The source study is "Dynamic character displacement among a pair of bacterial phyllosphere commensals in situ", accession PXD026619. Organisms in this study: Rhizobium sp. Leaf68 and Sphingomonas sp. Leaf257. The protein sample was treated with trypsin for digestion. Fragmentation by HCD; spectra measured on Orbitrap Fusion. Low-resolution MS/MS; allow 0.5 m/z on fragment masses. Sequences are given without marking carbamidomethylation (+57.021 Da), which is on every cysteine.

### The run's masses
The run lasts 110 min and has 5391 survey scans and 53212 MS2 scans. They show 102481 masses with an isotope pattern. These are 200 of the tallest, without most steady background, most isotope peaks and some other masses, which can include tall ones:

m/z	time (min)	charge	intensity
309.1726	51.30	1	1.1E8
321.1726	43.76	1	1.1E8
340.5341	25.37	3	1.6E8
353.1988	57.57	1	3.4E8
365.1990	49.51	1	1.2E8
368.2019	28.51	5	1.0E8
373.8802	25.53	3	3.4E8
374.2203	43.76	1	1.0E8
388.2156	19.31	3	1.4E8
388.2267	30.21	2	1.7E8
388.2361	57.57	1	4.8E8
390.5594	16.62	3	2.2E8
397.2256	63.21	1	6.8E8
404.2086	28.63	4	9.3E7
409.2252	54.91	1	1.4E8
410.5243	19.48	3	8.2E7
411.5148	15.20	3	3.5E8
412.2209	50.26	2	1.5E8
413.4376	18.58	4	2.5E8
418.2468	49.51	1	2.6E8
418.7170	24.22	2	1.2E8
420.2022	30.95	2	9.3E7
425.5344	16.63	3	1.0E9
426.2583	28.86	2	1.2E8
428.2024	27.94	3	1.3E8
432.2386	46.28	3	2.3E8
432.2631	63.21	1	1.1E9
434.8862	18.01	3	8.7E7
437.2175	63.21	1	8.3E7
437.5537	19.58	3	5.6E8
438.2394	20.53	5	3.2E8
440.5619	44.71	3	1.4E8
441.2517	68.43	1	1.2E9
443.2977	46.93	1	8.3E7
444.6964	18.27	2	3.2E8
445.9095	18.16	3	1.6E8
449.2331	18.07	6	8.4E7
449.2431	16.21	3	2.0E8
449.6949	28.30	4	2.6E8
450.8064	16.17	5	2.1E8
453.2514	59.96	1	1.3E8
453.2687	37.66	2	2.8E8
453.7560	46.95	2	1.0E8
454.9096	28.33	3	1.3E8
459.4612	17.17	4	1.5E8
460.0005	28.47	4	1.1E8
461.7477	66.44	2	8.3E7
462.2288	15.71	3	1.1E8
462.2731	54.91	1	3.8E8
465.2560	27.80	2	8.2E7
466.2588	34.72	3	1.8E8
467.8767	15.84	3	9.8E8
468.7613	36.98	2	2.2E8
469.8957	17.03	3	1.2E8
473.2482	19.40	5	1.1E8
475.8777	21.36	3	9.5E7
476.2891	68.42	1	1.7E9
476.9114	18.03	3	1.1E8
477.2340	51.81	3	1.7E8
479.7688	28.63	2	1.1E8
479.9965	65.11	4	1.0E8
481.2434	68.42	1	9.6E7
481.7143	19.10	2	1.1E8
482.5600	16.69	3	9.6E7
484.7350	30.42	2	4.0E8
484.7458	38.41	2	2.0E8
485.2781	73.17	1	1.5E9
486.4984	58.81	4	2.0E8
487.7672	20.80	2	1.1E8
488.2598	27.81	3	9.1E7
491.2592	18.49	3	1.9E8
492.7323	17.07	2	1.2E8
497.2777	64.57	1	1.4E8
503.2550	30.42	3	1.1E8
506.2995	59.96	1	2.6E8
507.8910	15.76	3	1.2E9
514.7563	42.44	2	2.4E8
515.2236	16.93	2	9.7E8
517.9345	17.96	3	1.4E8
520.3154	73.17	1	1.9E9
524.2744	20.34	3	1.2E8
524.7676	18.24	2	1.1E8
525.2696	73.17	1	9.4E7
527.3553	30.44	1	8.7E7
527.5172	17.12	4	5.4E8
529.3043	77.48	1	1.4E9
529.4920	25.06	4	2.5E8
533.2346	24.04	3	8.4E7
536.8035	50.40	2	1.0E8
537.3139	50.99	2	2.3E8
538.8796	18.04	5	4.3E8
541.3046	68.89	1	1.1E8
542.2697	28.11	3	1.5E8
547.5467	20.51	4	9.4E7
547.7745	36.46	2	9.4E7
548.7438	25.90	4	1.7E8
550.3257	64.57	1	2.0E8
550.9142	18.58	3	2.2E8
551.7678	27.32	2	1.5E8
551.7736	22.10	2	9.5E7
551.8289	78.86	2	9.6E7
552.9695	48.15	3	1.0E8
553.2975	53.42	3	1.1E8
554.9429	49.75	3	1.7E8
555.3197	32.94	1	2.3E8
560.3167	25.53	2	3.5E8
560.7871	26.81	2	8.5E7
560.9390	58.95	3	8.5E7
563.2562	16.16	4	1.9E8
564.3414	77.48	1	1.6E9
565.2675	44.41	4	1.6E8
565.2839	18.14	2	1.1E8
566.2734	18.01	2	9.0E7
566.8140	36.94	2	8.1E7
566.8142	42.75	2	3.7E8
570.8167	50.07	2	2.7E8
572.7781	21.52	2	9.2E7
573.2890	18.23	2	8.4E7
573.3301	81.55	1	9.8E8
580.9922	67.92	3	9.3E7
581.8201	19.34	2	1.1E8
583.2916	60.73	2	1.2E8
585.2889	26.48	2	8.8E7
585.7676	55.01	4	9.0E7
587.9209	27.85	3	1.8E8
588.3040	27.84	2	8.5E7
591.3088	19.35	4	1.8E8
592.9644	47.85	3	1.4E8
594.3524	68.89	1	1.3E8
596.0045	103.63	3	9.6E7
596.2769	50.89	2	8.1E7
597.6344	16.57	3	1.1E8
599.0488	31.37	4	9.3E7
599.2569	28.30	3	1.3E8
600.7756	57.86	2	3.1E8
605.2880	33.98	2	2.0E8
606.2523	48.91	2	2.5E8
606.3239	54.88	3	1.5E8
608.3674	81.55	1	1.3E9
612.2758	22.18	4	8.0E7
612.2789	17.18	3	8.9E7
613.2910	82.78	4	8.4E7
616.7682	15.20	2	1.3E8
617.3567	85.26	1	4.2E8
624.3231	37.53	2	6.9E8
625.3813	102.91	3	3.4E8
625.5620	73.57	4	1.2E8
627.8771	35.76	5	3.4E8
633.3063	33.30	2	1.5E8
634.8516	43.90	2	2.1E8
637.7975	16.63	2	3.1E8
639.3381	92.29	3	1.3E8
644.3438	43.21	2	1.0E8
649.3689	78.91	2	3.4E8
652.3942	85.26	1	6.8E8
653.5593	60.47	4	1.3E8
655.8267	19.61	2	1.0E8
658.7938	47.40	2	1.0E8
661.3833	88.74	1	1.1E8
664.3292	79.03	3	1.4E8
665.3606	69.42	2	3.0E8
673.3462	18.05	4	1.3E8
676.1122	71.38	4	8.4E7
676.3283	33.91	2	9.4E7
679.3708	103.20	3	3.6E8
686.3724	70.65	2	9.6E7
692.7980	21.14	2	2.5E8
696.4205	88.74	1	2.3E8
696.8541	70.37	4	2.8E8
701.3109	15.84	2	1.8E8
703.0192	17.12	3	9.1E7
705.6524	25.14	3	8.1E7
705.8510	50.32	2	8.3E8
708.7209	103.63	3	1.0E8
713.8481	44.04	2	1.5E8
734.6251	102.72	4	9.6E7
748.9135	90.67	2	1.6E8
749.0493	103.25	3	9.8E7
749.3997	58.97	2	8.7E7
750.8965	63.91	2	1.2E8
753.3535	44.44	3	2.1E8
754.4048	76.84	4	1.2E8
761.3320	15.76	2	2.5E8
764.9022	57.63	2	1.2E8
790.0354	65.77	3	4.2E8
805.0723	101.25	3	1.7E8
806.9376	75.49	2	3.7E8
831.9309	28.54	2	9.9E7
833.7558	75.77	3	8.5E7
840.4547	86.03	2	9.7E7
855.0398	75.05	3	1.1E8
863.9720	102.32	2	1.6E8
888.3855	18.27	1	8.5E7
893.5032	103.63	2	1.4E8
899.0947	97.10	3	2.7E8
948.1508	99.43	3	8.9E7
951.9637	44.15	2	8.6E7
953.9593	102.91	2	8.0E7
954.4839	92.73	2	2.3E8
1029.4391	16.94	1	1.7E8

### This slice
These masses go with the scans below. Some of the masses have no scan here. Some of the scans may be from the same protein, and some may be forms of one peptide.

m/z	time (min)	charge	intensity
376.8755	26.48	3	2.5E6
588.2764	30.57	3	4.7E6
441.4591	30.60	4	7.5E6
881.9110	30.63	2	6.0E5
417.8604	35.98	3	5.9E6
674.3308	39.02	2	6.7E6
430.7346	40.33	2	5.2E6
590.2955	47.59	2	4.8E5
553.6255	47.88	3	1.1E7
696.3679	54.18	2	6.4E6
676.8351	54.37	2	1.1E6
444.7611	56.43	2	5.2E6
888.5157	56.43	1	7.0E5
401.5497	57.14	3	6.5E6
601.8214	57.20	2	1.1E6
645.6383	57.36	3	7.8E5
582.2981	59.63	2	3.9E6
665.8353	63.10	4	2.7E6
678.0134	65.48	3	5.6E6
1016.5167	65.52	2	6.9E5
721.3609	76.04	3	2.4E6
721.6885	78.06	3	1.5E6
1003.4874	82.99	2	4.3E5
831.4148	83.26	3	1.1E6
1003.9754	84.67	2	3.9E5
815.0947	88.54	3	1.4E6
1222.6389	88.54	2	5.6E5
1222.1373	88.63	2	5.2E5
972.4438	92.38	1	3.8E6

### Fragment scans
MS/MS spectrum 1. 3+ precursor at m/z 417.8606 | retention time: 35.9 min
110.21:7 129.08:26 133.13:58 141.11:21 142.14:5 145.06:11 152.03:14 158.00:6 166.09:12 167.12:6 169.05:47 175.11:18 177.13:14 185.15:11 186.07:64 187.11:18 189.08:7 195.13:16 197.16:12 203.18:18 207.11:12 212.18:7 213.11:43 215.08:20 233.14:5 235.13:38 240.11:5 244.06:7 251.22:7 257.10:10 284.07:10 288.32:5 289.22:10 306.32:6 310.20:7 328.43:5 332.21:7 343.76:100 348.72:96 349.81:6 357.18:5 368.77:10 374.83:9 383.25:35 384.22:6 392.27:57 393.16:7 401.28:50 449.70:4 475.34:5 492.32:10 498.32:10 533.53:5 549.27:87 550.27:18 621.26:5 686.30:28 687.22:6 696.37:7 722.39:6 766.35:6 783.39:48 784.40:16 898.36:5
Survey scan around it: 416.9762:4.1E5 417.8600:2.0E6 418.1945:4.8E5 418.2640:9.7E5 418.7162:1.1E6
Fragment ions: y1 175.11; y3 492.32; y4 549.27; y5 686.30; y5^2 343.76; y6 783.39; y6^2 392.27; y7 898.36; y7^2 449.70; y8^2 498.32; b2 186.07; b3 257.10; b3^2 129.08; b5^2 235.13; b6^2 284.07; y2-NH3 289.22; y6-NH3 766.35; b2-NH3 169.05; b3-NH3 240.11; immonium H 110.21; y4+i 550.27; y5+i 687.22; y6+i 784.40
Match: GQAPDPHGWMR
Estimated confidence: high, 99%
Other contenders: -

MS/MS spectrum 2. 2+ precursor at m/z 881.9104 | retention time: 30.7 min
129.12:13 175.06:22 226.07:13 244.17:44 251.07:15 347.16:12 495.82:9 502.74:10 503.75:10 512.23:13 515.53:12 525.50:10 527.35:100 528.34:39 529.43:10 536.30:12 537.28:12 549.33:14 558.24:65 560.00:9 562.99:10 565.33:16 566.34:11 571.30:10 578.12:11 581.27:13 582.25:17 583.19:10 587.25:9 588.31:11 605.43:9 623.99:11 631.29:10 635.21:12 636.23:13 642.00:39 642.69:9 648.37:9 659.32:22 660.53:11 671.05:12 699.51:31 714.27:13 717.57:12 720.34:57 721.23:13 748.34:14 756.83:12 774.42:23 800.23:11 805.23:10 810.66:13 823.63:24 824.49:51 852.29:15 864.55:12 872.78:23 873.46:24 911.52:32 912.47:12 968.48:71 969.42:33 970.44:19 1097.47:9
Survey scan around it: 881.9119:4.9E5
Fragment ions: y1 175.06; y3 347.16; y5 588.31; y6 659.32; y7 774.42; y8 911.52; y9 1097.47; y9^2 549.33; y11^2 642.00; y12^2 699.51; y13^2 756.83; b2 251.07; b7 852.29; y5-NH3 571.30; a5 581.27; precursor-H2O^2 872.78; y8+i 912.47
Match: YSDDKGWHDAQITAR
Estimated confidence: high, 99%
Other contenders: -

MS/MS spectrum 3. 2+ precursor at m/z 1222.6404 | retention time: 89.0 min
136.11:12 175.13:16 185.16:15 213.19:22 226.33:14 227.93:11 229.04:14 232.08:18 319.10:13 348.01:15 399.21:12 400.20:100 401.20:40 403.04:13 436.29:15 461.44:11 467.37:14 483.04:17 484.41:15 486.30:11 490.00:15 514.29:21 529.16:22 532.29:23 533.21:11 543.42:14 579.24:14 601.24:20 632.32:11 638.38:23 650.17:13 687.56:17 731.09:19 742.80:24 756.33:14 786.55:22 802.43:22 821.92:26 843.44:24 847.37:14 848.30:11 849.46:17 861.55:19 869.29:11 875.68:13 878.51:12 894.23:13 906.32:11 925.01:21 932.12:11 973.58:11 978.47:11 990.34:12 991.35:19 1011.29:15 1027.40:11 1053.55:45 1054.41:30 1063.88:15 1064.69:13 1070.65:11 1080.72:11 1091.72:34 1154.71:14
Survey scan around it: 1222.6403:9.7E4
Fragment ions: y1 175.13; y2 232.08; y4 400.20; y5 529.16; y8 786.55; y9 843.44; y11 1053.55; y12 1154.71; b2 213.19; b11 1091.72; a2 185.16; a5 532.29; y11+i 1054.41
Match: LVEAFACGTAAVVTPIGSVAEPAGR isolated at M+1
Estimated confidence: fairly high, 90%
Other contenders: -

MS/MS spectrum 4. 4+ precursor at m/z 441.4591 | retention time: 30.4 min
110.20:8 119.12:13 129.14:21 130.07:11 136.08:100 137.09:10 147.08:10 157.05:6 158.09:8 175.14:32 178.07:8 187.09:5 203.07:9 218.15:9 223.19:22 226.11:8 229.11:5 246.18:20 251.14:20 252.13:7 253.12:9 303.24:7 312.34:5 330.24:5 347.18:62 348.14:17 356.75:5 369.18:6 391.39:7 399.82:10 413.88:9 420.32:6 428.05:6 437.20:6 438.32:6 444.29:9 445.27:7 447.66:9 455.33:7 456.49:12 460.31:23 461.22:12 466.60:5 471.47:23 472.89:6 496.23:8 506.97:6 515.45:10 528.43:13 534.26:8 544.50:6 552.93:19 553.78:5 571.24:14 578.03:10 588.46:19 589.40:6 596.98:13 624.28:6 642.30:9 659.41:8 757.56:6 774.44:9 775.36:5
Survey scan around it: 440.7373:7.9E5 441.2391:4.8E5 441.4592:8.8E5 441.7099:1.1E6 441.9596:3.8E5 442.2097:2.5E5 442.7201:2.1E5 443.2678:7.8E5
Same neutral mass as scan 2, in a different charge state and at about the same time. Recurring here: scan 2's b2, y1, y3, y6 and y7.
Fragment ions: y1 175.14; y2 246.18; y3 347.18; y4 460.31; y6 659.41; y7 774.44; y8^2 456.49; y10^2 578.03; b2 251.14; b9^2 552.93; y1-NH3 158.09; y2-NH3 229.11; a2 223.19; y5 or b10^2 588.46; y11^2 or y6-NH3 642.30; immonium H 110.20; immonium Y 136.08; y7+i 775.36
Match: YSDDKGWHDAQITAR
Estimated confidence: high, 99%
Other contenders: -

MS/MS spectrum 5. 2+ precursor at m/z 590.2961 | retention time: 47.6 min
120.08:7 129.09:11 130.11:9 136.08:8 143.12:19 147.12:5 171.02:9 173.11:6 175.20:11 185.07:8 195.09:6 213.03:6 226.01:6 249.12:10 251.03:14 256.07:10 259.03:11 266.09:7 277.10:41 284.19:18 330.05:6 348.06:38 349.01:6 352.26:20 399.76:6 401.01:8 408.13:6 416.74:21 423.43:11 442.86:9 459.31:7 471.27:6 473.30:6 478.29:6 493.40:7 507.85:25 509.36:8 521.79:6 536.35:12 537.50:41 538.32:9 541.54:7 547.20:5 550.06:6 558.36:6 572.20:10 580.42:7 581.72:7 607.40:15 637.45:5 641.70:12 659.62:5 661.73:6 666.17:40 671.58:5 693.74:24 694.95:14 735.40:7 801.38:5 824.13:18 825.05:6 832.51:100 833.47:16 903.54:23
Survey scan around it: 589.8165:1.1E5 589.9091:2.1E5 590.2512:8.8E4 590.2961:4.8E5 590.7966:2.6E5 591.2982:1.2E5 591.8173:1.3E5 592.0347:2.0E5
Fragment ions: y1 175.20; y4 536.35; y5 607.40; y6 735.40; y7 832.51; y7^2 416.74; y8 903.54; b2 277.10; b3 348.06; y9-H2O^2 507.85; b2-H2O 259.03; a2 249.12; y7+i 833.47
Match: M[+15.9949]EAPQALTFR
Estimated confidence: high, 99%
Other contenders: -

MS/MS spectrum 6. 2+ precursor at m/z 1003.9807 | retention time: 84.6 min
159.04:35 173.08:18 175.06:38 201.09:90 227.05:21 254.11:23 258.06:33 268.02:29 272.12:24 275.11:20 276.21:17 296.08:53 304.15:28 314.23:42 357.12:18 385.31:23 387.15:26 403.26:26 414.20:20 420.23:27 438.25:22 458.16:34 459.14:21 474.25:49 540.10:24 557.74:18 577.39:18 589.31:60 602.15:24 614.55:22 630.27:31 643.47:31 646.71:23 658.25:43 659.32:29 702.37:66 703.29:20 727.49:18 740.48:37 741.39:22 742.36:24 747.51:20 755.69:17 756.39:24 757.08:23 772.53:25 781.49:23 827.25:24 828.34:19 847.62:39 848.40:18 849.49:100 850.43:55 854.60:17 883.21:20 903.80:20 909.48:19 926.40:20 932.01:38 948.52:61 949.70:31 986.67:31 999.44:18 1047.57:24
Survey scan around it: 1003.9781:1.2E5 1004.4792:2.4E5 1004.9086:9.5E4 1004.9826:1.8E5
Fragment ions: y1 175.06; y2 304.15; y3 403.26; y4 474.25; y5 589.31; y6 702.37; y7 849.49; y8 948.52; y9 1047.57; y15^2 847.62; b2 201.09; b3 314.23; b4 385.31; b3-H2O 296.08; a2 173.08; a4 357.12; y6+i 703.29; y7+i 850.43; y8+i 949.70
Match: EAIAN[+0.9840]GCDQVVFLDAVER
Estimated confidence: fairly high, 85%
Other contenders: anything else (very low, 15%)

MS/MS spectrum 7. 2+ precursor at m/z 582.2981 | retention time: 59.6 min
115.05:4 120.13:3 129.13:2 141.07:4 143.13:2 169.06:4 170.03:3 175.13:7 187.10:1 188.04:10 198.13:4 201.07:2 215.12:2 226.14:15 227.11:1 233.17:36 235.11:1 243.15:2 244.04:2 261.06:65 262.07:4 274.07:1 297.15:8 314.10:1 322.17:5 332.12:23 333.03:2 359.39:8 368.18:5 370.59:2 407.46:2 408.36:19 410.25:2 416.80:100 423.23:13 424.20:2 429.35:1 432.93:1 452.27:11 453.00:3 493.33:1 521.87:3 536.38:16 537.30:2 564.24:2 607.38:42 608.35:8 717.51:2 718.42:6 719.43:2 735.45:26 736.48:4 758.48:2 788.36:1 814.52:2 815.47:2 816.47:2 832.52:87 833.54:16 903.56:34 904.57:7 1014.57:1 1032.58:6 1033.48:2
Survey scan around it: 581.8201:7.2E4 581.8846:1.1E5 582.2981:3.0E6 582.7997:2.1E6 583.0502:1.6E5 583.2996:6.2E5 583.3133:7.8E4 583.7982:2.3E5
Relative to scan 5, this peptide measures about 16.00 Da lighter. Recurring here: scan 5's y1, y4, y5, y6, y7, y7^2 and y8. Moved by the same mass: scan 5's b2 to 261.06, b3 to 332.12.
Fragment ions: y1 175.13; y2 322.17; y3 423.23; y4 536.38; y5 607.38; y6 735.45; y6^2 368.18; y7 832.52; y7^2 416.80; y8 903.56; y8^2 452.27; y9 1032.58; b2 261.06; b3 332.12; y6-H2O 717.51; y6-NH3 718.42; y6-H2O^2 359.39; y7-NH3 815.47; y9-H2O 1014.57; b2-H2O 243.15; b2-NH3 244.04; b3-H2O 314.10; a2 233.17; immonium F 120.13; y3+i 424.20; y4+i 537.30; y5+i 608.35; y6-NH3+i 719.43; y6+i 736.48; y7+i 833.54; y8+i 904.57; y9+i 1033.48
Match: MEAPQALTFR
Estimated confidence: high, 99%
Other contenders: -

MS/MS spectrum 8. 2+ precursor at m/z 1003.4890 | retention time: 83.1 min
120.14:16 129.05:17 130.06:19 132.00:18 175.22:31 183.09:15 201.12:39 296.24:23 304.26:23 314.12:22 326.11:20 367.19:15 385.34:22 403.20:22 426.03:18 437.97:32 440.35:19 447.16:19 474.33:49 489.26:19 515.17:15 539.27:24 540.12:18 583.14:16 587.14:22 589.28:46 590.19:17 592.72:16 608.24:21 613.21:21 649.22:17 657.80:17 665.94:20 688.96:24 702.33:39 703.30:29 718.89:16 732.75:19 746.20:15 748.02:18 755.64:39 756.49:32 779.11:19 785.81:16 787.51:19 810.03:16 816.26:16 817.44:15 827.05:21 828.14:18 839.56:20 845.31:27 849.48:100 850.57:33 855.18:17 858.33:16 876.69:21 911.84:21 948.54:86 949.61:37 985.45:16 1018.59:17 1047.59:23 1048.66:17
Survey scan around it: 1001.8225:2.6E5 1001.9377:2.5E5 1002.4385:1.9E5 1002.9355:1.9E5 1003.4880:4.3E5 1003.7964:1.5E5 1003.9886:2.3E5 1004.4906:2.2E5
Compared with scan 6, the neutral mass is about 0.98 Da lighter. Recurring here: scan 6's y2, y3, y4, y5, y6, y7, y8 and y9.
Fragment ions: y1 175.22; y2 304.26; y3 403.20; y4 474.33; y5 589.28; y6 702.33; y7 849.48; y8 948.54; y9 1047.59; b2 201.12; b3 314.12; b2-H2O 183.09; b3-H2O 296.24; b4-H2O 367.19; b6-NH3 539.27; b4 or y3-H2O 385.34; immonium F 120.14; y5+i 590.19; y7+i 850.57; y8+i 949.61; y9+i 1048.66
Match: EAIANGCDQVVFLDAVER
Estimated confidence: high, 99%
Other contenders: -

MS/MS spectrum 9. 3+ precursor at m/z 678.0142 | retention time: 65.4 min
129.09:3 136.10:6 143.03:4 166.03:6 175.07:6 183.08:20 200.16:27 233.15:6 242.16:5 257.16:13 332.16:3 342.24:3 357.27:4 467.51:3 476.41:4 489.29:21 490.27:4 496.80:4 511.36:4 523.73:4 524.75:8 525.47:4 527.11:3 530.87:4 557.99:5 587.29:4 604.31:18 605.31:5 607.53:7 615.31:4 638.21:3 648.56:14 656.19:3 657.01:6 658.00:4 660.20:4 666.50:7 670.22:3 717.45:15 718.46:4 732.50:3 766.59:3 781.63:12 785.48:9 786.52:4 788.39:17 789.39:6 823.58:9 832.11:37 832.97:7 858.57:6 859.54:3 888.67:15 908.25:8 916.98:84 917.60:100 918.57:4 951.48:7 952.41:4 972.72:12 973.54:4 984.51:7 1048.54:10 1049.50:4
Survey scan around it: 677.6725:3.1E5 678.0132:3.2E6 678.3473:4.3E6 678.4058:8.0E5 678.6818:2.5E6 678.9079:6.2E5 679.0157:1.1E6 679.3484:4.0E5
Fragment ions: y1 175.07; y3 489.29; y4 604.31; y5 717.45; y6 788.39; y7 951.48; y8 1048.54; y8^2 524.75; y12^2 781.63; y13^2 832.11; y14^2 888.67; y15^2 916.98; b2 200.16; b3 257.16; b9 984.51; b2-NH3 183.08; a4 342.24; immonium Y 136.10; y3+i 490.27; y4+i 605.31; y5+i 718.46; y6+i 789.39; y7+i 952.41; y8+i 1049.50
Match: AQGLTVREEPYAIDQWR
Estimated confidence: high, 99%
Other contenders: -

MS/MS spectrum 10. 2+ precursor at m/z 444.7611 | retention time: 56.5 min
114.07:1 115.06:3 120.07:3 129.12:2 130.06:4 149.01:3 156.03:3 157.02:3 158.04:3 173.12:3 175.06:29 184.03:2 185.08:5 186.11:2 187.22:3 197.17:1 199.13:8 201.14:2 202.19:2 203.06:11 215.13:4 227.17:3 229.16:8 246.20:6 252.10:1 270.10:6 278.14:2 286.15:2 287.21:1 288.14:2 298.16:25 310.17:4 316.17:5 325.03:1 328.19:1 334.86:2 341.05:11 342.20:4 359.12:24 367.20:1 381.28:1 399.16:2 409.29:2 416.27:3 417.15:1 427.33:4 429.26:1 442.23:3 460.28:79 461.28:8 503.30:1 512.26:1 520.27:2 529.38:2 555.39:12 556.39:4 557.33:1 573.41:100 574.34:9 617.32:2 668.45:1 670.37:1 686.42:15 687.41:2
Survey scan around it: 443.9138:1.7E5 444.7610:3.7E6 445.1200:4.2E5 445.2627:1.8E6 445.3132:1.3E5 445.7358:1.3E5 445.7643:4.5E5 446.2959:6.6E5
Fragment ions: y2 246.20; y3 359.12; y4 460.28; y5 573.41; y6 686.42; b2 203.06; b3 316.17; y1-NH3 158.04; y2-NH3 229.16; y4-H2O 442.23; y5-H2O 555.39; b2-H2O 185.08; b3-H2O 298.16; a2 or y1 175.06; y4+i 461.28; y5+i 574.34; y6+i 687.41
Match: DSILTIAR
Estimated confidence: fairly high, 95%
Other contenders: -

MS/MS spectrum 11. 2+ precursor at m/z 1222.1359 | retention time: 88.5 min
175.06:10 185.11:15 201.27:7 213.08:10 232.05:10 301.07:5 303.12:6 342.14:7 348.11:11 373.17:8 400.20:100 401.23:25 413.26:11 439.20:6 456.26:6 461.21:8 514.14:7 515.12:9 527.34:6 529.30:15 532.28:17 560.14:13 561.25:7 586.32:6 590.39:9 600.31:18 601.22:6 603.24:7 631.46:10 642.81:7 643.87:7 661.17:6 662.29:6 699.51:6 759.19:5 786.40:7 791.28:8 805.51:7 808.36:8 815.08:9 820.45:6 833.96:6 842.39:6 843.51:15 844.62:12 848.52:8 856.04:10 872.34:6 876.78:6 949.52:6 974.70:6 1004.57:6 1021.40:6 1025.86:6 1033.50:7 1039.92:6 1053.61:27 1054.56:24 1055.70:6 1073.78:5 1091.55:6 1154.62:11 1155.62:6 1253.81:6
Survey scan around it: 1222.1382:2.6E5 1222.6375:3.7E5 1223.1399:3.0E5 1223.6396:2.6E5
Fragment ions: y1 175.06; y2 232.05; y3 303.12; y4 400.20; y5 529.30; y6 600.31; y7 699.51; y8 786.40; y9 843.51; y11 1053.61; y12 1154.62; y13 1253.81; b2 213.08; b3 342.14; b4 413.26; b5 560.14; b6 631.46; b7 791.28; b8 848.52; b9 949.52; b11 1091.55; a2 185.11; a5 532.28; a6 603.24; a8 820.45; y4+i 401.23; y6+i 601.22; y12+i 1155.62
Match: LVEAFACGTAAVVTPIGSVAEPAGR
Estimated confidence: high, 99%
Other contenders: -

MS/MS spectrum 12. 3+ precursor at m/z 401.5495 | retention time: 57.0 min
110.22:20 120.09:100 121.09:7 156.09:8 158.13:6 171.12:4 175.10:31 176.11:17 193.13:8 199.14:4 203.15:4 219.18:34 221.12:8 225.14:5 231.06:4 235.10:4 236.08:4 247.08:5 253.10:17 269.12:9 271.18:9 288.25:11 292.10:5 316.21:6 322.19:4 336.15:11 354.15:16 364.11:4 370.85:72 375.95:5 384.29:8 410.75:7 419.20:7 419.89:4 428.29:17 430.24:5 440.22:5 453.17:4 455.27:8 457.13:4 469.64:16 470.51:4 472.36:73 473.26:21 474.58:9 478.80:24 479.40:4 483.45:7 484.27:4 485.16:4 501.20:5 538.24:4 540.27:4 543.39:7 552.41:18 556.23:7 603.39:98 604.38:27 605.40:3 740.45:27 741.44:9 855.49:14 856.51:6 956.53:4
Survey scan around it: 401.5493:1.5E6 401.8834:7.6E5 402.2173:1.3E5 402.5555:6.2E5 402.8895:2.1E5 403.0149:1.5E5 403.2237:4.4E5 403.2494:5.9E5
Fragment ions: y1 175.10; y2 288.25; y4 472.36; y5 603.39; y6 740.45; y6^2 370.85; y7 855.49; y7^2 428.29; y8 956.53; y8^2 478.80; y9^2 552.41; b2 247.08; y1-NH3 158.13; y2-NH3 271.18; y3-NH3 384.29; a2 219.18; immonium H 110.22; immonium F 120.09; y4+i 473.26; y5+i 604.38; y6+i 741.44; y7+i 856.51
Match: VFTDHMALIR
Estimated confidence: high, 99%
Other contenders: -

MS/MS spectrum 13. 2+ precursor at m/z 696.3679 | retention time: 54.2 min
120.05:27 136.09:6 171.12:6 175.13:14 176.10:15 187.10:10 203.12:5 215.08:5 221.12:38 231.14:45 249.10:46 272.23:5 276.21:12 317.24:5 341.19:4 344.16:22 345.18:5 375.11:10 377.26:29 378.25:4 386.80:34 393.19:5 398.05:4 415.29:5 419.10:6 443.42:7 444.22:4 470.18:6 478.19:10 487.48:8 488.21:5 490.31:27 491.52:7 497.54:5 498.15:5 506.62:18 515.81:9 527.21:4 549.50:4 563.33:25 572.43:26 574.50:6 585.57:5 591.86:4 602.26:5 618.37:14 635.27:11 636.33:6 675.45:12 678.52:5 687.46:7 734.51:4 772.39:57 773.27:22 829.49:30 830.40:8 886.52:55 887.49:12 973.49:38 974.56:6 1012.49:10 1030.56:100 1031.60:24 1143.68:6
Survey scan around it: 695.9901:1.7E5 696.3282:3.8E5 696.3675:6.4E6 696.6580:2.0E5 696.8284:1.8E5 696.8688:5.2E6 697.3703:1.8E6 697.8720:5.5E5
Fragment ions: y1 175.13; y2 276.21; y3 377.26; y4 490.31; y5 618.37; y6 675.45; y7 772.39; y7^2 386.80; y8 829.49; y8^2 415.29; y9 886.52; y10 973.49; y10^2 487.48; y11 1030.56; y11^2 515.81; y12 1143.68; y12^2 572.43; b2 249.10; b6 563.33; y11-H2O 1012.49; b2-H2O 231.14; b3-H2O 344.16; b5-H2O 488.21; b7-H2O 602.26; a2 221.12; a5 or y10-H2O^2 478.19; precursor-H2O^2 687.46; y3+i 378.25; y7+i 773.27; y8+i 830.40; y9+i 887.49; y10+i 974.56; y11+i 1031.60
Match: FTIGSGGPGQLTTR
Estimated confidence: high, 99%
Other contenders: -

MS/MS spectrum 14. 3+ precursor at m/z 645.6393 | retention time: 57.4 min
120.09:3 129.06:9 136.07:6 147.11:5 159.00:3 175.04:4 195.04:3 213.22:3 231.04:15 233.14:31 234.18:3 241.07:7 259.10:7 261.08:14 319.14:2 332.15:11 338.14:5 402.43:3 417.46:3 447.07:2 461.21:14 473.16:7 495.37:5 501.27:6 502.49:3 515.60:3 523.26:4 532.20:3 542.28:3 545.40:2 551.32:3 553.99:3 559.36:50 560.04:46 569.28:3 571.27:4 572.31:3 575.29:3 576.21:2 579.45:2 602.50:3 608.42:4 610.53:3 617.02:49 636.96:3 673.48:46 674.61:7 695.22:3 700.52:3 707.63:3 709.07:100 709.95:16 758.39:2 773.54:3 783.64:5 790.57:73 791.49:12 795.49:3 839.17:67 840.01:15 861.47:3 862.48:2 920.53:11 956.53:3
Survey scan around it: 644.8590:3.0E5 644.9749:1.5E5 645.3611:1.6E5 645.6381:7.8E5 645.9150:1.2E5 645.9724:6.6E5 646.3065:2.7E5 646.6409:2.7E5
Fragment ions: y1 175.04; y3 319.14; y5 461.21; y8^2 402.43; y9^2 495.37; y10^2 559.36; y11^2 617.02; y12^2 673.48; y13^2 709.07; y14^2 790.57; y15^2 839.17; b2 259.10; b13^2 773.54; b2-H2O 241.07; b3-H2O 338.14; b4-H2O 501.27; a2 or y5^2 231.04; immonium Y 136.07; immonium W 159.00
Match: EEPYAIDQWRADAASGR
Estimated confidence: high, 99%
Other contenders: -

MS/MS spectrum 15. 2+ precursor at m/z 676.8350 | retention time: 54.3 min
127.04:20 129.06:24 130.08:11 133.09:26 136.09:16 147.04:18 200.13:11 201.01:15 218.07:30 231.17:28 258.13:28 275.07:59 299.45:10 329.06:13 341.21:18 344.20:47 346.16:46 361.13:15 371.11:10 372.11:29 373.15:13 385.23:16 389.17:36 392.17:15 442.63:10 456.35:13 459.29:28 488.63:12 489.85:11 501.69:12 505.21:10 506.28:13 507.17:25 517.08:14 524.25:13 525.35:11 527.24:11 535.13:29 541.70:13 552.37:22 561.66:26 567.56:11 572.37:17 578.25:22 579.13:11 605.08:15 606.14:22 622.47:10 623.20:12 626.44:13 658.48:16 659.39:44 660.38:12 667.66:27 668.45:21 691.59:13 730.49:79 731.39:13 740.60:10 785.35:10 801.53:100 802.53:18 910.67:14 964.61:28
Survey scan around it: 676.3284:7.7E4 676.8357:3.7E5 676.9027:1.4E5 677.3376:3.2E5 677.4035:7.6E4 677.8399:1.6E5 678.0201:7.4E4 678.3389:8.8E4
Fragment ions: y1 147.04; y3 346.16; y4 459.29; y5 572.37; y6 659.39; y7 730.49; y8 801.53; y9 964.61; b2 218.07; b3 275.07; b4 389.17; b6 623.20; y1-H2O 129.06; y2-NH3 258.13; b2-H2O 200.13; b4-H2O 371.11; b4-NH3 372.11; b5-NH3 535.13; a1 133.09; a4 361.13; a5 524.25; immonium Y 136.09; y6+i 660.38; y7+i 731.39; y8+i 802.53
Match: CGGNYAASLLAQK
Estimated confidence: fairly high, 95%
Other contenders: -

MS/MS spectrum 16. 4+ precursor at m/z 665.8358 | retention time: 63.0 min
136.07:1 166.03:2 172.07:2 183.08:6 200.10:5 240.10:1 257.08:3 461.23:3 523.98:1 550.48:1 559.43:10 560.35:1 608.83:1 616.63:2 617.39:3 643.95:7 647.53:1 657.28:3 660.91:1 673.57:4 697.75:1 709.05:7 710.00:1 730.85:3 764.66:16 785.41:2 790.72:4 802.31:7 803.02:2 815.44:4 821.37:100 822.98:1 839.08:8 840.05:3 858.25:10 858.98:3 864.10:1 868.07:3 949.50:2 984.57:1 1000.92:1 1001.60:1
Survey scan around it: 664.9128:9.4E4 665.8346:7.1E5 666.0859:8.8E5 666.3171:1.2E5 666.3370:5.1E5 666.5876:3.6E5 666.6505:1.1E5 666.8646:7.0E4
Relative to scan 9, the neutral mass is about 628.29 Da heavier. The peaks in common include that scan's b2 and b3. Shifted by that mass, divided by the ion's charge: that scan's y8^2 to 839.08 (y15^2 here).
Fragment ions: y5 461.23; y10^2 559.43; y12^2 673.57; y13^2 709.05; y14^2 790.72; y15^2 839.08; y19^3 730.85; y20^3 764.66; y21^3 802.31; y22^3 821.37; b2 200.10; b3 257.08; b2-NH3 183.08; y23-NH3^3 or y23-H2O^3 858.25
Match: AQGLTVREEPYAIDQWRADAASGR
Estimated confidence: high, 99%
Other contenders: -

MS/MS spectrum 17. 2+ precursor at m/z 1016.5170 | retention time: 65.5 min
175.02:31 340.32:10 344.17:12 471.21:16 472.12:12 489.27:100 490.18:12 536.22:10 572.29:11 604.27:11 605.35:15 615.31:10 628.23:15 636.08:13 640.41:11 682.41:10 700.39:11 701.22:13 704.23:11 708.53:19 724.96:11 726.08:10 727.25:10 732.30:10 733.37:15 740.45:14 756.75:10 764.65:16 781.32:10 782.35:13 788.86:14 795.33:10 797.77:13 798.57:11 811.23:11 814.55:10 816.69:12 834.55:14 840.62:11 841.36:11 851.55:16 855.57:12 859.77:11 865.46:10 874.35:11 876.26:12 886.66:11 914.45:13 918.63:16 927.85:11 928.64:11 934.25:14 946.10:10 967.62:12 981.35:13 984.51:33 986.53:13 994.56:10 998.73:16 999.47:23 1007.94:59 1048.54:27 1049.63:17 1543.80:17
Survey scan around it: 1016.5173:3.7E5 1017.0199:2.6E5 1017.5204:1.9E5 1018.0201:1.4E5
The same neutral mass as scan 9, at another charge and at about the same time. Recurring here: scan 9's b9, y1, y3, y4, y8 and y12^2.
Fragment ions: y1 175.02; y3 489.27; y4 604.27; y8 1048.54; y12^2 781.32; b8 855.57; b9 984.51; b14 1543.80; y2-NH3 344.17; y5-NH3 700.39; b5 or y3-H2O 471.21; precursor-H2O^2 1007.94; y3+i 490.18; y8+i 1049.63
Match: AQGLTVREEPYAIDQWR
Estimated confidence: high, 99%
Other contenders: -

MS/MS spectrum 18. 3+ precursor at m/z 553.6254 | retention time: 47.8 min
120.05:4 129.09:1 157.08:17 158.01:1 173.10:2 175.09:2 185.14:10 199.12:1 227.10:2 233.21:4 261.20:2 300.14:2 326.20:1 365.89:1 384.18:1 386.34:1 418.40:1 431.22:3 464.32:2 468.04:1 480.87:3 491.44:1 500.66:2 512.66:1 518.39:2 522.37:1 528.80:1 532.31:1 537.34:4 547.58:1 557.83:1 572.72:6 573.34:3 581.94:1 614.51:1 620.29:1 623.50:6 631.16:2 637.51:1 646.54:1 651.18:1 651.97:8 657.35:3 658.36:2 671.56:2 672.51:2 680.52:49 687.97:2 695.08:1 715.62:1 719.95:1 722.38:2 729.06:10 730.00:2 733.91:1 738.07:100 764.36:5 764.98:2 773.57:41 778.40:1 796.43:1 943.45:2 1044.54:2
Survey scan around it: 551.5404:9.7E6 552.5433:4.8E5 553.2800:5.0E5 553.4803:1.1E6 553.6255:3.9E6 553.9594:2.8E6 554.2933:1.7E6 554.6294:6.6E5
Fragment ions: y1 175.09; y4 431.22; y6 657.35; y8^2 480.87; y9^2 537.34; y10^2 572.72; y11^2 623.50; y12^2 651.97; y13^2 680.52; y14^2 738.07; y15^2 773.57; b2 185.14; y14-H2O^2 729.06; y15-H2O^2 764.36; a2 or y1-H2O 157.08; immonium F 120.05
Match: LADGGTALFRPEANAR
Estimated confidence: high, 99%
Other contenders: -

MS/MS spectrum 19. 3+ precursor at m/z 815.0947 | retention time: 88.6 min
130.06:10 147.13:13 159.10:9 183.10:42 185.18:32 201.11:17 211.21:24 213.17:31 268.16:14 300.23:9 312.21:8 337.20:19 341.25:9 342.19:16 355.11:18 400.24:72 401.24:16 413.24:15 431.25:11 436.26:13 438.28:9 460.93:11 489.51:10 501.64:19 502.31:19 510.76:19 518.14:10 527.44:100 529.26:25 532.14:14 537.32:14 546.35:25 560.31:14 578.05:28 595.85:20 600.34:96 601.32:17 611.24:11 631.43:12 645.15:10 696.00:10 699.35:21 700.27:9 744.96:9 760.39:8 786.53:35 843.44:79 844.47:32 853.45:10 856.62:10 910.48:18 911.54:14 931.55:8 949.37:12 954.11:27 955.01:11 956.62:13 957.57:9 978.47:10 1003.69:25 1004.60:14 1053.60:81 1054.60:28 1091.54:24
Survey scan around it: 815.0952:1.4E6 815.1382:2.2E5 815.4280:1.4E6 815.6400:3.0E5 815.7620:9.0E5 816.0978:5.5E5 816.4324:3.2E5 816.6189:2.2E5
Same neutral mass as scan 11, at another charge and at about the same time. Shared peaks include scan 11's b11, y4, y5, y6, y7, y8, y9 and y11.
Fragment ions: y4 400.24; y5 529.26; y6 600.34; y7 699.35; y8 786.53; y9 843.44; y10 956.62; y11 1053.60; y11^2 527.44; y12^2 578.05; b2 213.17; b3 342.19; b4 413.24; b5 560.31; b6 631.43; b9 949.37; b11 1091.54; b12^2 595.85; b14^2 696.00; a2 185.18; y4+i 401.24; y6+i 601.32; y7+i 700.27; y9+i 844.47; y10+i 957.57; y11+i 1054.60
Match: LVEAFACGTAAVVTPIGSVAEPAGR
Estimated confidence: high, 99%
Other contenders: -

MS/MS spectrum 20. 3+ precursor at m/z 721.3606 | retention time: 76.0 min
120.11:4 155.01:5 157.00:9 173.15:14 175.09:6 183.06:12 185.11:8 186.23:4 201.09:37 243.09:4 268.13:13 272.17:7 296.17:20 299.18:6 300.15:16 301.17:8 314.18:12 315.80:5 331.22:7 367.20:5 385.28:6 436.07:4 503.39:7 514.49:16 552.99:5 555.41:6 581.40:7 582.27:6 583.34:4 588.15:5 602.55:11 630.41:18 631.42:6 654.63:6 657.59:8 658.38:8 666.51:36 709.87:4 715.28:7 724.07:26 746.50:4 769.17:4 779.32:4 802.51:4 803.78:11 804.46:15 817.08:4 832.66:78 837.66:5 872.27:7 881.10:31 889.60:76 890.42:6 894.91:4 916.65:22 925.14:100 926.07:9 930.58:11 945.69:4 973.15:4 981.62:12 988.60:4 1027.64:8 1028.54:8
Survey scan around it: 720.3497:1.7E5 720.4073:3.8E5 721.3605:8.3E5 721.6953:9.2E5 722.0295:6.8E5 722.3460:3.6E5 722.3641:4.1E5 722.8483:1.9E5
Compared with scan 8, this peptide measures about 156.10 Da heavier. The peaks in common include scan 8's b2, b3 and y1. Moved by the same mass: scan 8's y4 to 630.41 (y5 here).
Fragment ions: y1 175.09; y2 331.22; y5 630.41; y5^2 315.80; y8^2 503.39; y9^2 552.99; y10^2 602.55; y11^2 666.51; y12^2 724.07; y13^2 803.78; y14^2 832.66; y15^2 889.60; y16^2 925.14; y17^2 981.62; b2 201.09; b3 314.18; b4 385.28; b15^2 802.51; b17^2 916.65; y8-NH3 988.60; y11-H2O^2 657.59; b2-H2O 183.06; b3-H2O 296.17; b4-H2O 367.20; a2 173.15; immonium F 120.11; y5+i 631.42
Match: EAIANGCDQVVFLDAVERR
Estimated confidence: high, 99%
Other contenders: -

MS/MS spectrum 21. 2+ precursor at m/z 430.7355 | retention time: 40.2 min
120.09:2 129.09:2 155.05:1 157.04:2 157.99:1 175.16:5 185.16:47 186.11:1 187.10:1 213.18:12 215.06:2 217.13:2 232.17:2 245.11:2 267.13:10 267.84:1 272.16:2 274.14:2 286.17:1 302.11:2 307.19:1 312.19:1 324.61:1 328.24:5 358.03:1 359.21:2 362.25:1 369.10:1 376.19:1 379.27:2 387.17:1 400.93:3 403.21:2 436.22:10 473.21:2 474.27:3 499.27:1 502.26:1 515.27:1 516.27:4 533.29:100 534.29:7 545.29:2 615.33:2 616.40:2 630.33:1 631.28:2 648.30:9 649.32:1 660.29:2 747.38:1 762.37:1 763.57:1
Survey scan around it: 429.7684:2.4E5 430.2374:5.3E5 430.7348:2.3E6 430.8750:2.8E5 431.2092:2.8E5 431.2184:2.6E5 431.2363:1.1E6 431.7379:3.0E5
Fragment ions: y1 175.16; y3 379.27; y4 436.22; y5 533.29; y5^2 267.13; y6 648.30; b2 213.18; b3 328.24; y5-NH3 516.27; a2 185.16; immonium F 120.09; y5+i 534.29; y6+i 649.32
Match: LVDPGFGR
Estimated confidence: high, 99%
Other contenders: -

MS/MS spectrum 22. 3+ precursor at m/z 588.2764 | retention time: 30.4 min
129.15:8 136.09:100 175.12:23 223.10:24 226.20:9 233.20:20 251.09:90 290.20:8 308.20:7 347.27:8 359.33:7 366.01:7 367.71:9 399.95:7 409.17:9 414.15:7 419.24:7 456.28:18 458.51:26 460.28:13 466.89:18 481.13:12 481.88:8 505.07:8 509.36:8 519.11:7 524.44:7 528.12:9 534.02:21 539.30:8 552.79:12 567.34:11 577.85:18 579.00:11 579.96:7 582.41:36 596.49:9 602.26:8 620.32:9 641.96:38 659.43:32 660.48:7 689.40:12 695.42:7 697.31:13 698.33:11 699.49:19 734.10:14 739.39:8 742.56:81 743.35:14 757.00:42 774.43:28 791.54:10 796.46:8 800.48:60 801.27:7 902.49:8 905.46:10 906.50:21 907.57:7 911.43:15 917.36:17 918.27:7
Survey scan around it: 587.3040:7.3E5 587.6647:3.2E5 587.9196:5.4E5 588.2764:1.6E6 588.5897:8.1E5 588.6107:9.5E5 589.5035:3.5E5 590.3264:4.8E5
Same neutral mass as scan 4, at another charge and at about the same time. Shared peaks include that scan's b9^2, y1, y3, y4, y6, y7, y8^2 and y10^2.
Fragment ions: y1 175.12; y3 347.27; y4 460.28; y6 659.43; y7 774.43; y8 911.43; y8^2 456.28; y10^2 577.85; y11^2 641.96; y12^2 699.49; y13^2 757.00; y14^2 800.48; y14^3 534.02; b2 251.09; b3 366.01; b4 481.13; b9^2 552.79; y14-H2O^2 791.54; a2 223.10; y12^3 or b12-H2O^3 466.89; precursor-H2O^3 582.41; immonium Y 136.09; y6+i 660.48
Match: YSDDKGWHDAQITAR
Estimated confidence: high, 99%
Other contenders: -

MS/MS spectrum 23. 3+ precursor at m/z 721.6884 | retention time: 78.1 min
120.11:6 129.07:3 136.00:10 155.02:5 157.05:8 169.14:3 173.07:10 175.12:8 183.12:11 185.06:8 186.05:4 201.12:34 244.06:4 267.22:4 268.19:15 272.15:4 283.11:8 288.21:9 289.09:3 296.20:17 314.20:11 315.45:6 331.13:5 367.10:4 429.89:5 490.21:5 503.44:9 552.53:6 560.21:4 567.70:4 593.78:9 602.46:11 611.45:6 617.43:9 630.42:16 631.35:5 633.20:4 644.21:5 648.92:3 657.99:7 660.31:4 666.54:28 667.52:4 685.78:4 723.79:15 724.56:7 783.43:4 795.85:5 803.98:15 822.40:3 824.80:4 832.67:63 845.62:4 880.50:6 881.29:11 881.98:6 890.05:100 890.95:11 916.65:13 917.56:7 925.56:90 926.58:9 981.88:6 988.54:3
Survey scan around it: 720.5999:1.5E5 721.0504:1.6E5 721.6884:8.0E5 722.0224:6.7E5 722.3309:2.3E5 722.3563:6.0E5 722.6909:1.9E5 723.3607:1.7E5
Against scan 20, this peptide measures about 0.98 Da heavier. The peaks in common include that scan's y8^2, y10^2, y11^2, y12^2, y13^2, y14^2, y15^2 and y16^2.
Fragment ions: y1 175.12; y5 630.42; y8^2 503.44; y10^2 602.46; y11^2 666.54; y12^2 723.79; y13^2 803.98; y14^2 832.67; y15^2 890.05; y16^2 925.56; y16^3 617.43; b2 201.12; b3 314.20; y8-NH3 988.54; b2-H2O 183.12; b3-H2O 296.20; a2 173.07; immonium F 120.11; y5+i 631.35
Match: EAIAN[+0.9840]GCDQVVFLDAVERR
Estimated confidence: medium, 80%
Other contenders: EAIANGCDQ[+0.9840]VVFLDAVERR (very low, 10%)

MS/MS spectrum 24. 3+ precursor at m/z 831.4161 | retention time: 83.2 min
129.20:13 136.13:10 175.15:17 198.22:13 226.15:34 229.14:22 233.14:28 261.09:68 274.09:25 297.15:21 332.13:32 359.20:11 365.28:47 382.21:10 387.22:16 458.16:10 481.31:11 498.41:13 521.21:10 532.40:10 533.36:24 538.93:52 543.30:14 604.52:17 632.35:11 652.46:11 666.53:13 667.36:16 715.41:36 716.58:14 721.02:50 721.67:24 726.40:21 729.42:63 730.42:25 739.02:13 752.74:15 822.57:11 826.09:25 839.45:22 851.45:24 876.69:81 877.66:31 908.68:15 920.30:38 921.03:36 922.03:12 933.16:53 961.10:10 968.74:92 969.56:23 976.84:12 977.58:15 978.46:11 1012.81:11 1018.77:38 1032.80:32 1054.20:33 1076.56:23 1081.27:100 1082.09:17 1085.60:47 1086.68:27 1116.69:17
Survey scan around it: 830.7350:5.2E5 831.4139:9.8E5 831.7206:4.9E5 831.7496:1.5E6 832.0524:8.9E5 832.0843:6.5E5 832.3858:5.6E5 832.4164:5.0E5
Relative to scan 7, the neutral mass is about 1328.64 Da heavier. Shared peaks include scan 7's b2, b3 and y1. Moved by the same mass, divided by the ion's charge: that scan's y6^2 to 1032.80 (y19^2 here), y7^2 to 1081.27 (y20^2 here), y8^2 to 1116.69 (y21^2 here).
Fragment ions: y1 175.15; y5 533.36; y6 632.35; y7 729.42; y7^2 365.28; y11 1085.60; y11^2 543.30; y15^2 826.09; y16^2 876.69; y17^2 933.16; y18^2 968.74; y19^2 1032.80; y20^2 1081.27; y20^3 721.02; y21^2 1116.69; b2 261.09; b3 332.13; a2 233.14; y14^2 or b13^2 752.74; y7+i 730.42; y11+i 1086.68
Match: MEAPQALTFRFDPSATPVAASER
Estimated confidence: high, 99%
Other contenders: -

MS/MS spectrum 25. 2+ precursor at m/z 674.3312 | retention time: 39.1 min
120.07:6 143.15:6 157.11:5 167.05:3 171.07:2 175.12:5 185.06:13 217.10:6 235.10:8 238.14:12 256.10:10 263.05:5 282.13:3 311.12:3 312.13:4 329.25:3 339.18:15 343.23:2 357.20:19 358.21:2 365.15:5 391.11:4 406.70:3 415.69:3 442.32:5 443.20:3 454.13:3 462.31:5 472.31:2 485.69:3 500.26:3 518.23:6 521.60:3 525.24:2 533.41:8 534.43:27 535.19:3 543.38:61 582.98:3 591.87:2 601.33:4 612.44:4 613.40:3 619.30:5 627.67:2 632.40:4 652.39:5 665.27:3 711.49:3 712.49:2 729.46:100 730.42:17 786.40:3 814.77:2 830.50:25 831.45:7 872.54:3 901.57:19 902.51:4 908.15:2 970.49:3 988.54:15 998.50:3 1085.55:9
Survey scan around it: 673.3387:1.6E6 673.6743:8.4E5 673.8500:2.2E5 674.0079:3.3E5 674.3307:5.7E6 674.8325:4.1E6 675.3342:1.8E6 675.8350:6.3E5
Relative to scan 24, this peptide measures about 1144.58 Da lighter. Recurring here: that scan's y1, y5, y6, y7, y11 and y11^2.
Fragment ions: y1 175.12; y3 391.11; y4 462.31; y5 533.41; y6 632.40; y7 729.46; y8 830.50; y9 901.57; y10 988.54; y11 1085.55; y11^2 543.38; b2 263.05; b5 518.23; b6 619.30; y1-H2O 157.11; y7-H2O 711.49; y10-H2O 970.49; y11-H2O^2 534.43; b5-H2O 500.26; b6-H2O 601.33; a2 235.10; y7+i 730.42; y8+i 831.45; y9+i 902.51
Match: FDPSATPVAASER
Estimated confidence: high, 99%
Other contenders: -

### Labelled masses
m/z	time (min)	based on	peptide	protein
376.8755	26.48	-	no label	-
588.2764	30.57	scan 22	YSDDKGWHDAQITAR	Branched-chain-amino-acid aminotransferase (A0ABU5LW25)
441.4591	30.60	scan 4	YSDDKGWHDAQITAR	Branched-chain-amino-acid aminotransferase (A0ABU5LW25)
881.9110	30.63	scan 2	YSDDKGWHDAQITAR	Branched-chain-amino-acid aminotransferase (A0ABU5LW25)
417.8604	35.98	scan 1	GQAPDPHGWMR	Branched-chain-amino-acid aminotransferase (A0ABU5LW25)
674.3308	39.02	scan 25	FDPSATPVAASER	Branched-chain-amino-acid aminotransferase (A0ABU5LW25)
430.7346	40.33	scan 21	LVDPGFGR	Branched-chain-amino-acid aminotransferase (A0ABU5LW25)
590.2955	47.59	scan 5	M[+15.9949]EAPQALTFR	Branched-chain-amino-acid aminotransferase (A0ABU5LW25)
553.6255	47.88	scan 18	LADGGTALFRPEANAR	Branched-chain-amino-acid aminotransferase (A0ABU5LW25)
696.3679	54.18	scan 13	FTIGSGGPGQLTTR	a variant or close relative of Branched-chain-amino-acid aminotransferase (A0ABU5LW25)
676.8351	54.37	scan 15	CGGNYAASLLAQK	Branched-chain-amino-acid aminotransferase (A0ABU5LW25)
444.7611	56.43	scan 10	DSILTIAR	Branched-chain-amino-acid aminotransferase (A0ABU5LW25)
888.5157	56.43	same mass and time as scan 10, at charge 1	DSILTIAR	Branched-chain-amino-acid aminotransferase (A0ABU5LW25)
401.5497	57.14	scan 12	VFTDHMALIR	Branched-chain-amino-acid aminotransferase (A0ABU5LW25)
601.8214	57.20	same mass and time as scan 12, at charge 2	VFTDHMALIR	Branched-chain-amino-acid aminotransferase (A0ABU5LW25)
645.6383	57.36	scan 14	EEPYAIDQWRADAASGR	Branched-chain-amino-acid aminotransferase (A0ABU5LW25)
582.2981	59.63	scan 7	MEAPQALTFR	Branched-chain-amino-acid aminotransferase (A0ABU5LW25)
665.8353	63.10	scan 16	AQGLTVREEPYAIDQWRADAASGR	Branched-chain-amino-acid aminotransferase (A0ABU5LW25)
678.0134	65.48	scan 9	AQGLTVREEPYAIDQWR	Branched-chain-amino-acid aminotransferase (A0ABU5LW25)
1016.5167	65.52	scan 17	AQGLTVREEPYAIDQWR	Branched-chain-amino-acid aminotransferase (A0ABU5LW25)
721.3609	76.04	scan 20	EAIANGCDQVVFLDAVERR	Branched-chain-amino-acid aminotransferase (A0ABU5LW25)
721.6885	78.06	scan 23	EAIAN[+0.9840]GCDQVVFLDAVERR (site uncertain)	Branched-chain-amino-acid aminotransferase (A0ABU5LW25)
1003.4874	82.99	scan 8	EAIANGCDQVVFLDAVER	Branched-chain-amino-acid aminotransferase (A0ABU5LW25)
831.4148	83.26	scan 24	MEAPQALTFRFDPSATPVAASER	Branched-chain-amino-acid aminotransferase (A0ABU5LW25)
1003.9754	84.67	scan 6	EAIAN[+0.9840]GCDQVVFLDAVER	Branched-chain-amino-acid aminotransferase (A0ABU5LW25)
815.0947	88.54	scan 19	LVEAFACGTAAVVTPIGSVAEPAGR	Branched-chain-amino-acid aminotransferase (A0ABU5LW25)
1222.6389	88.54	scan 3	LVEAFACGTAAVVTPIGSVAEPAGR isolated at M+1	Branched-chain-amino-acid aminotransferase (A0ABU5LW25)
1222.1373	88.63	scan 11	LVEAFACGTAAVVTPIGSVAEPAGR	Branched-chain-amino-acid aminotransferase (A0ABU5LW25)
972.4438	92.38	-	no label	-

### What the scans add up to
- Scans 1, 2, 3, 4, 5, 6, 7, 8, 9, 10, 11, 12, 13, 14, 15, 16, 17, 18, 19, 20, 21, 22, 23, 24 and 25: 17 peptides of Branched-chain-amino-acid aminotransferase (N4G62_17960, A0ABU5LW25, Sphingomonas sanguinis) or of its close relatives.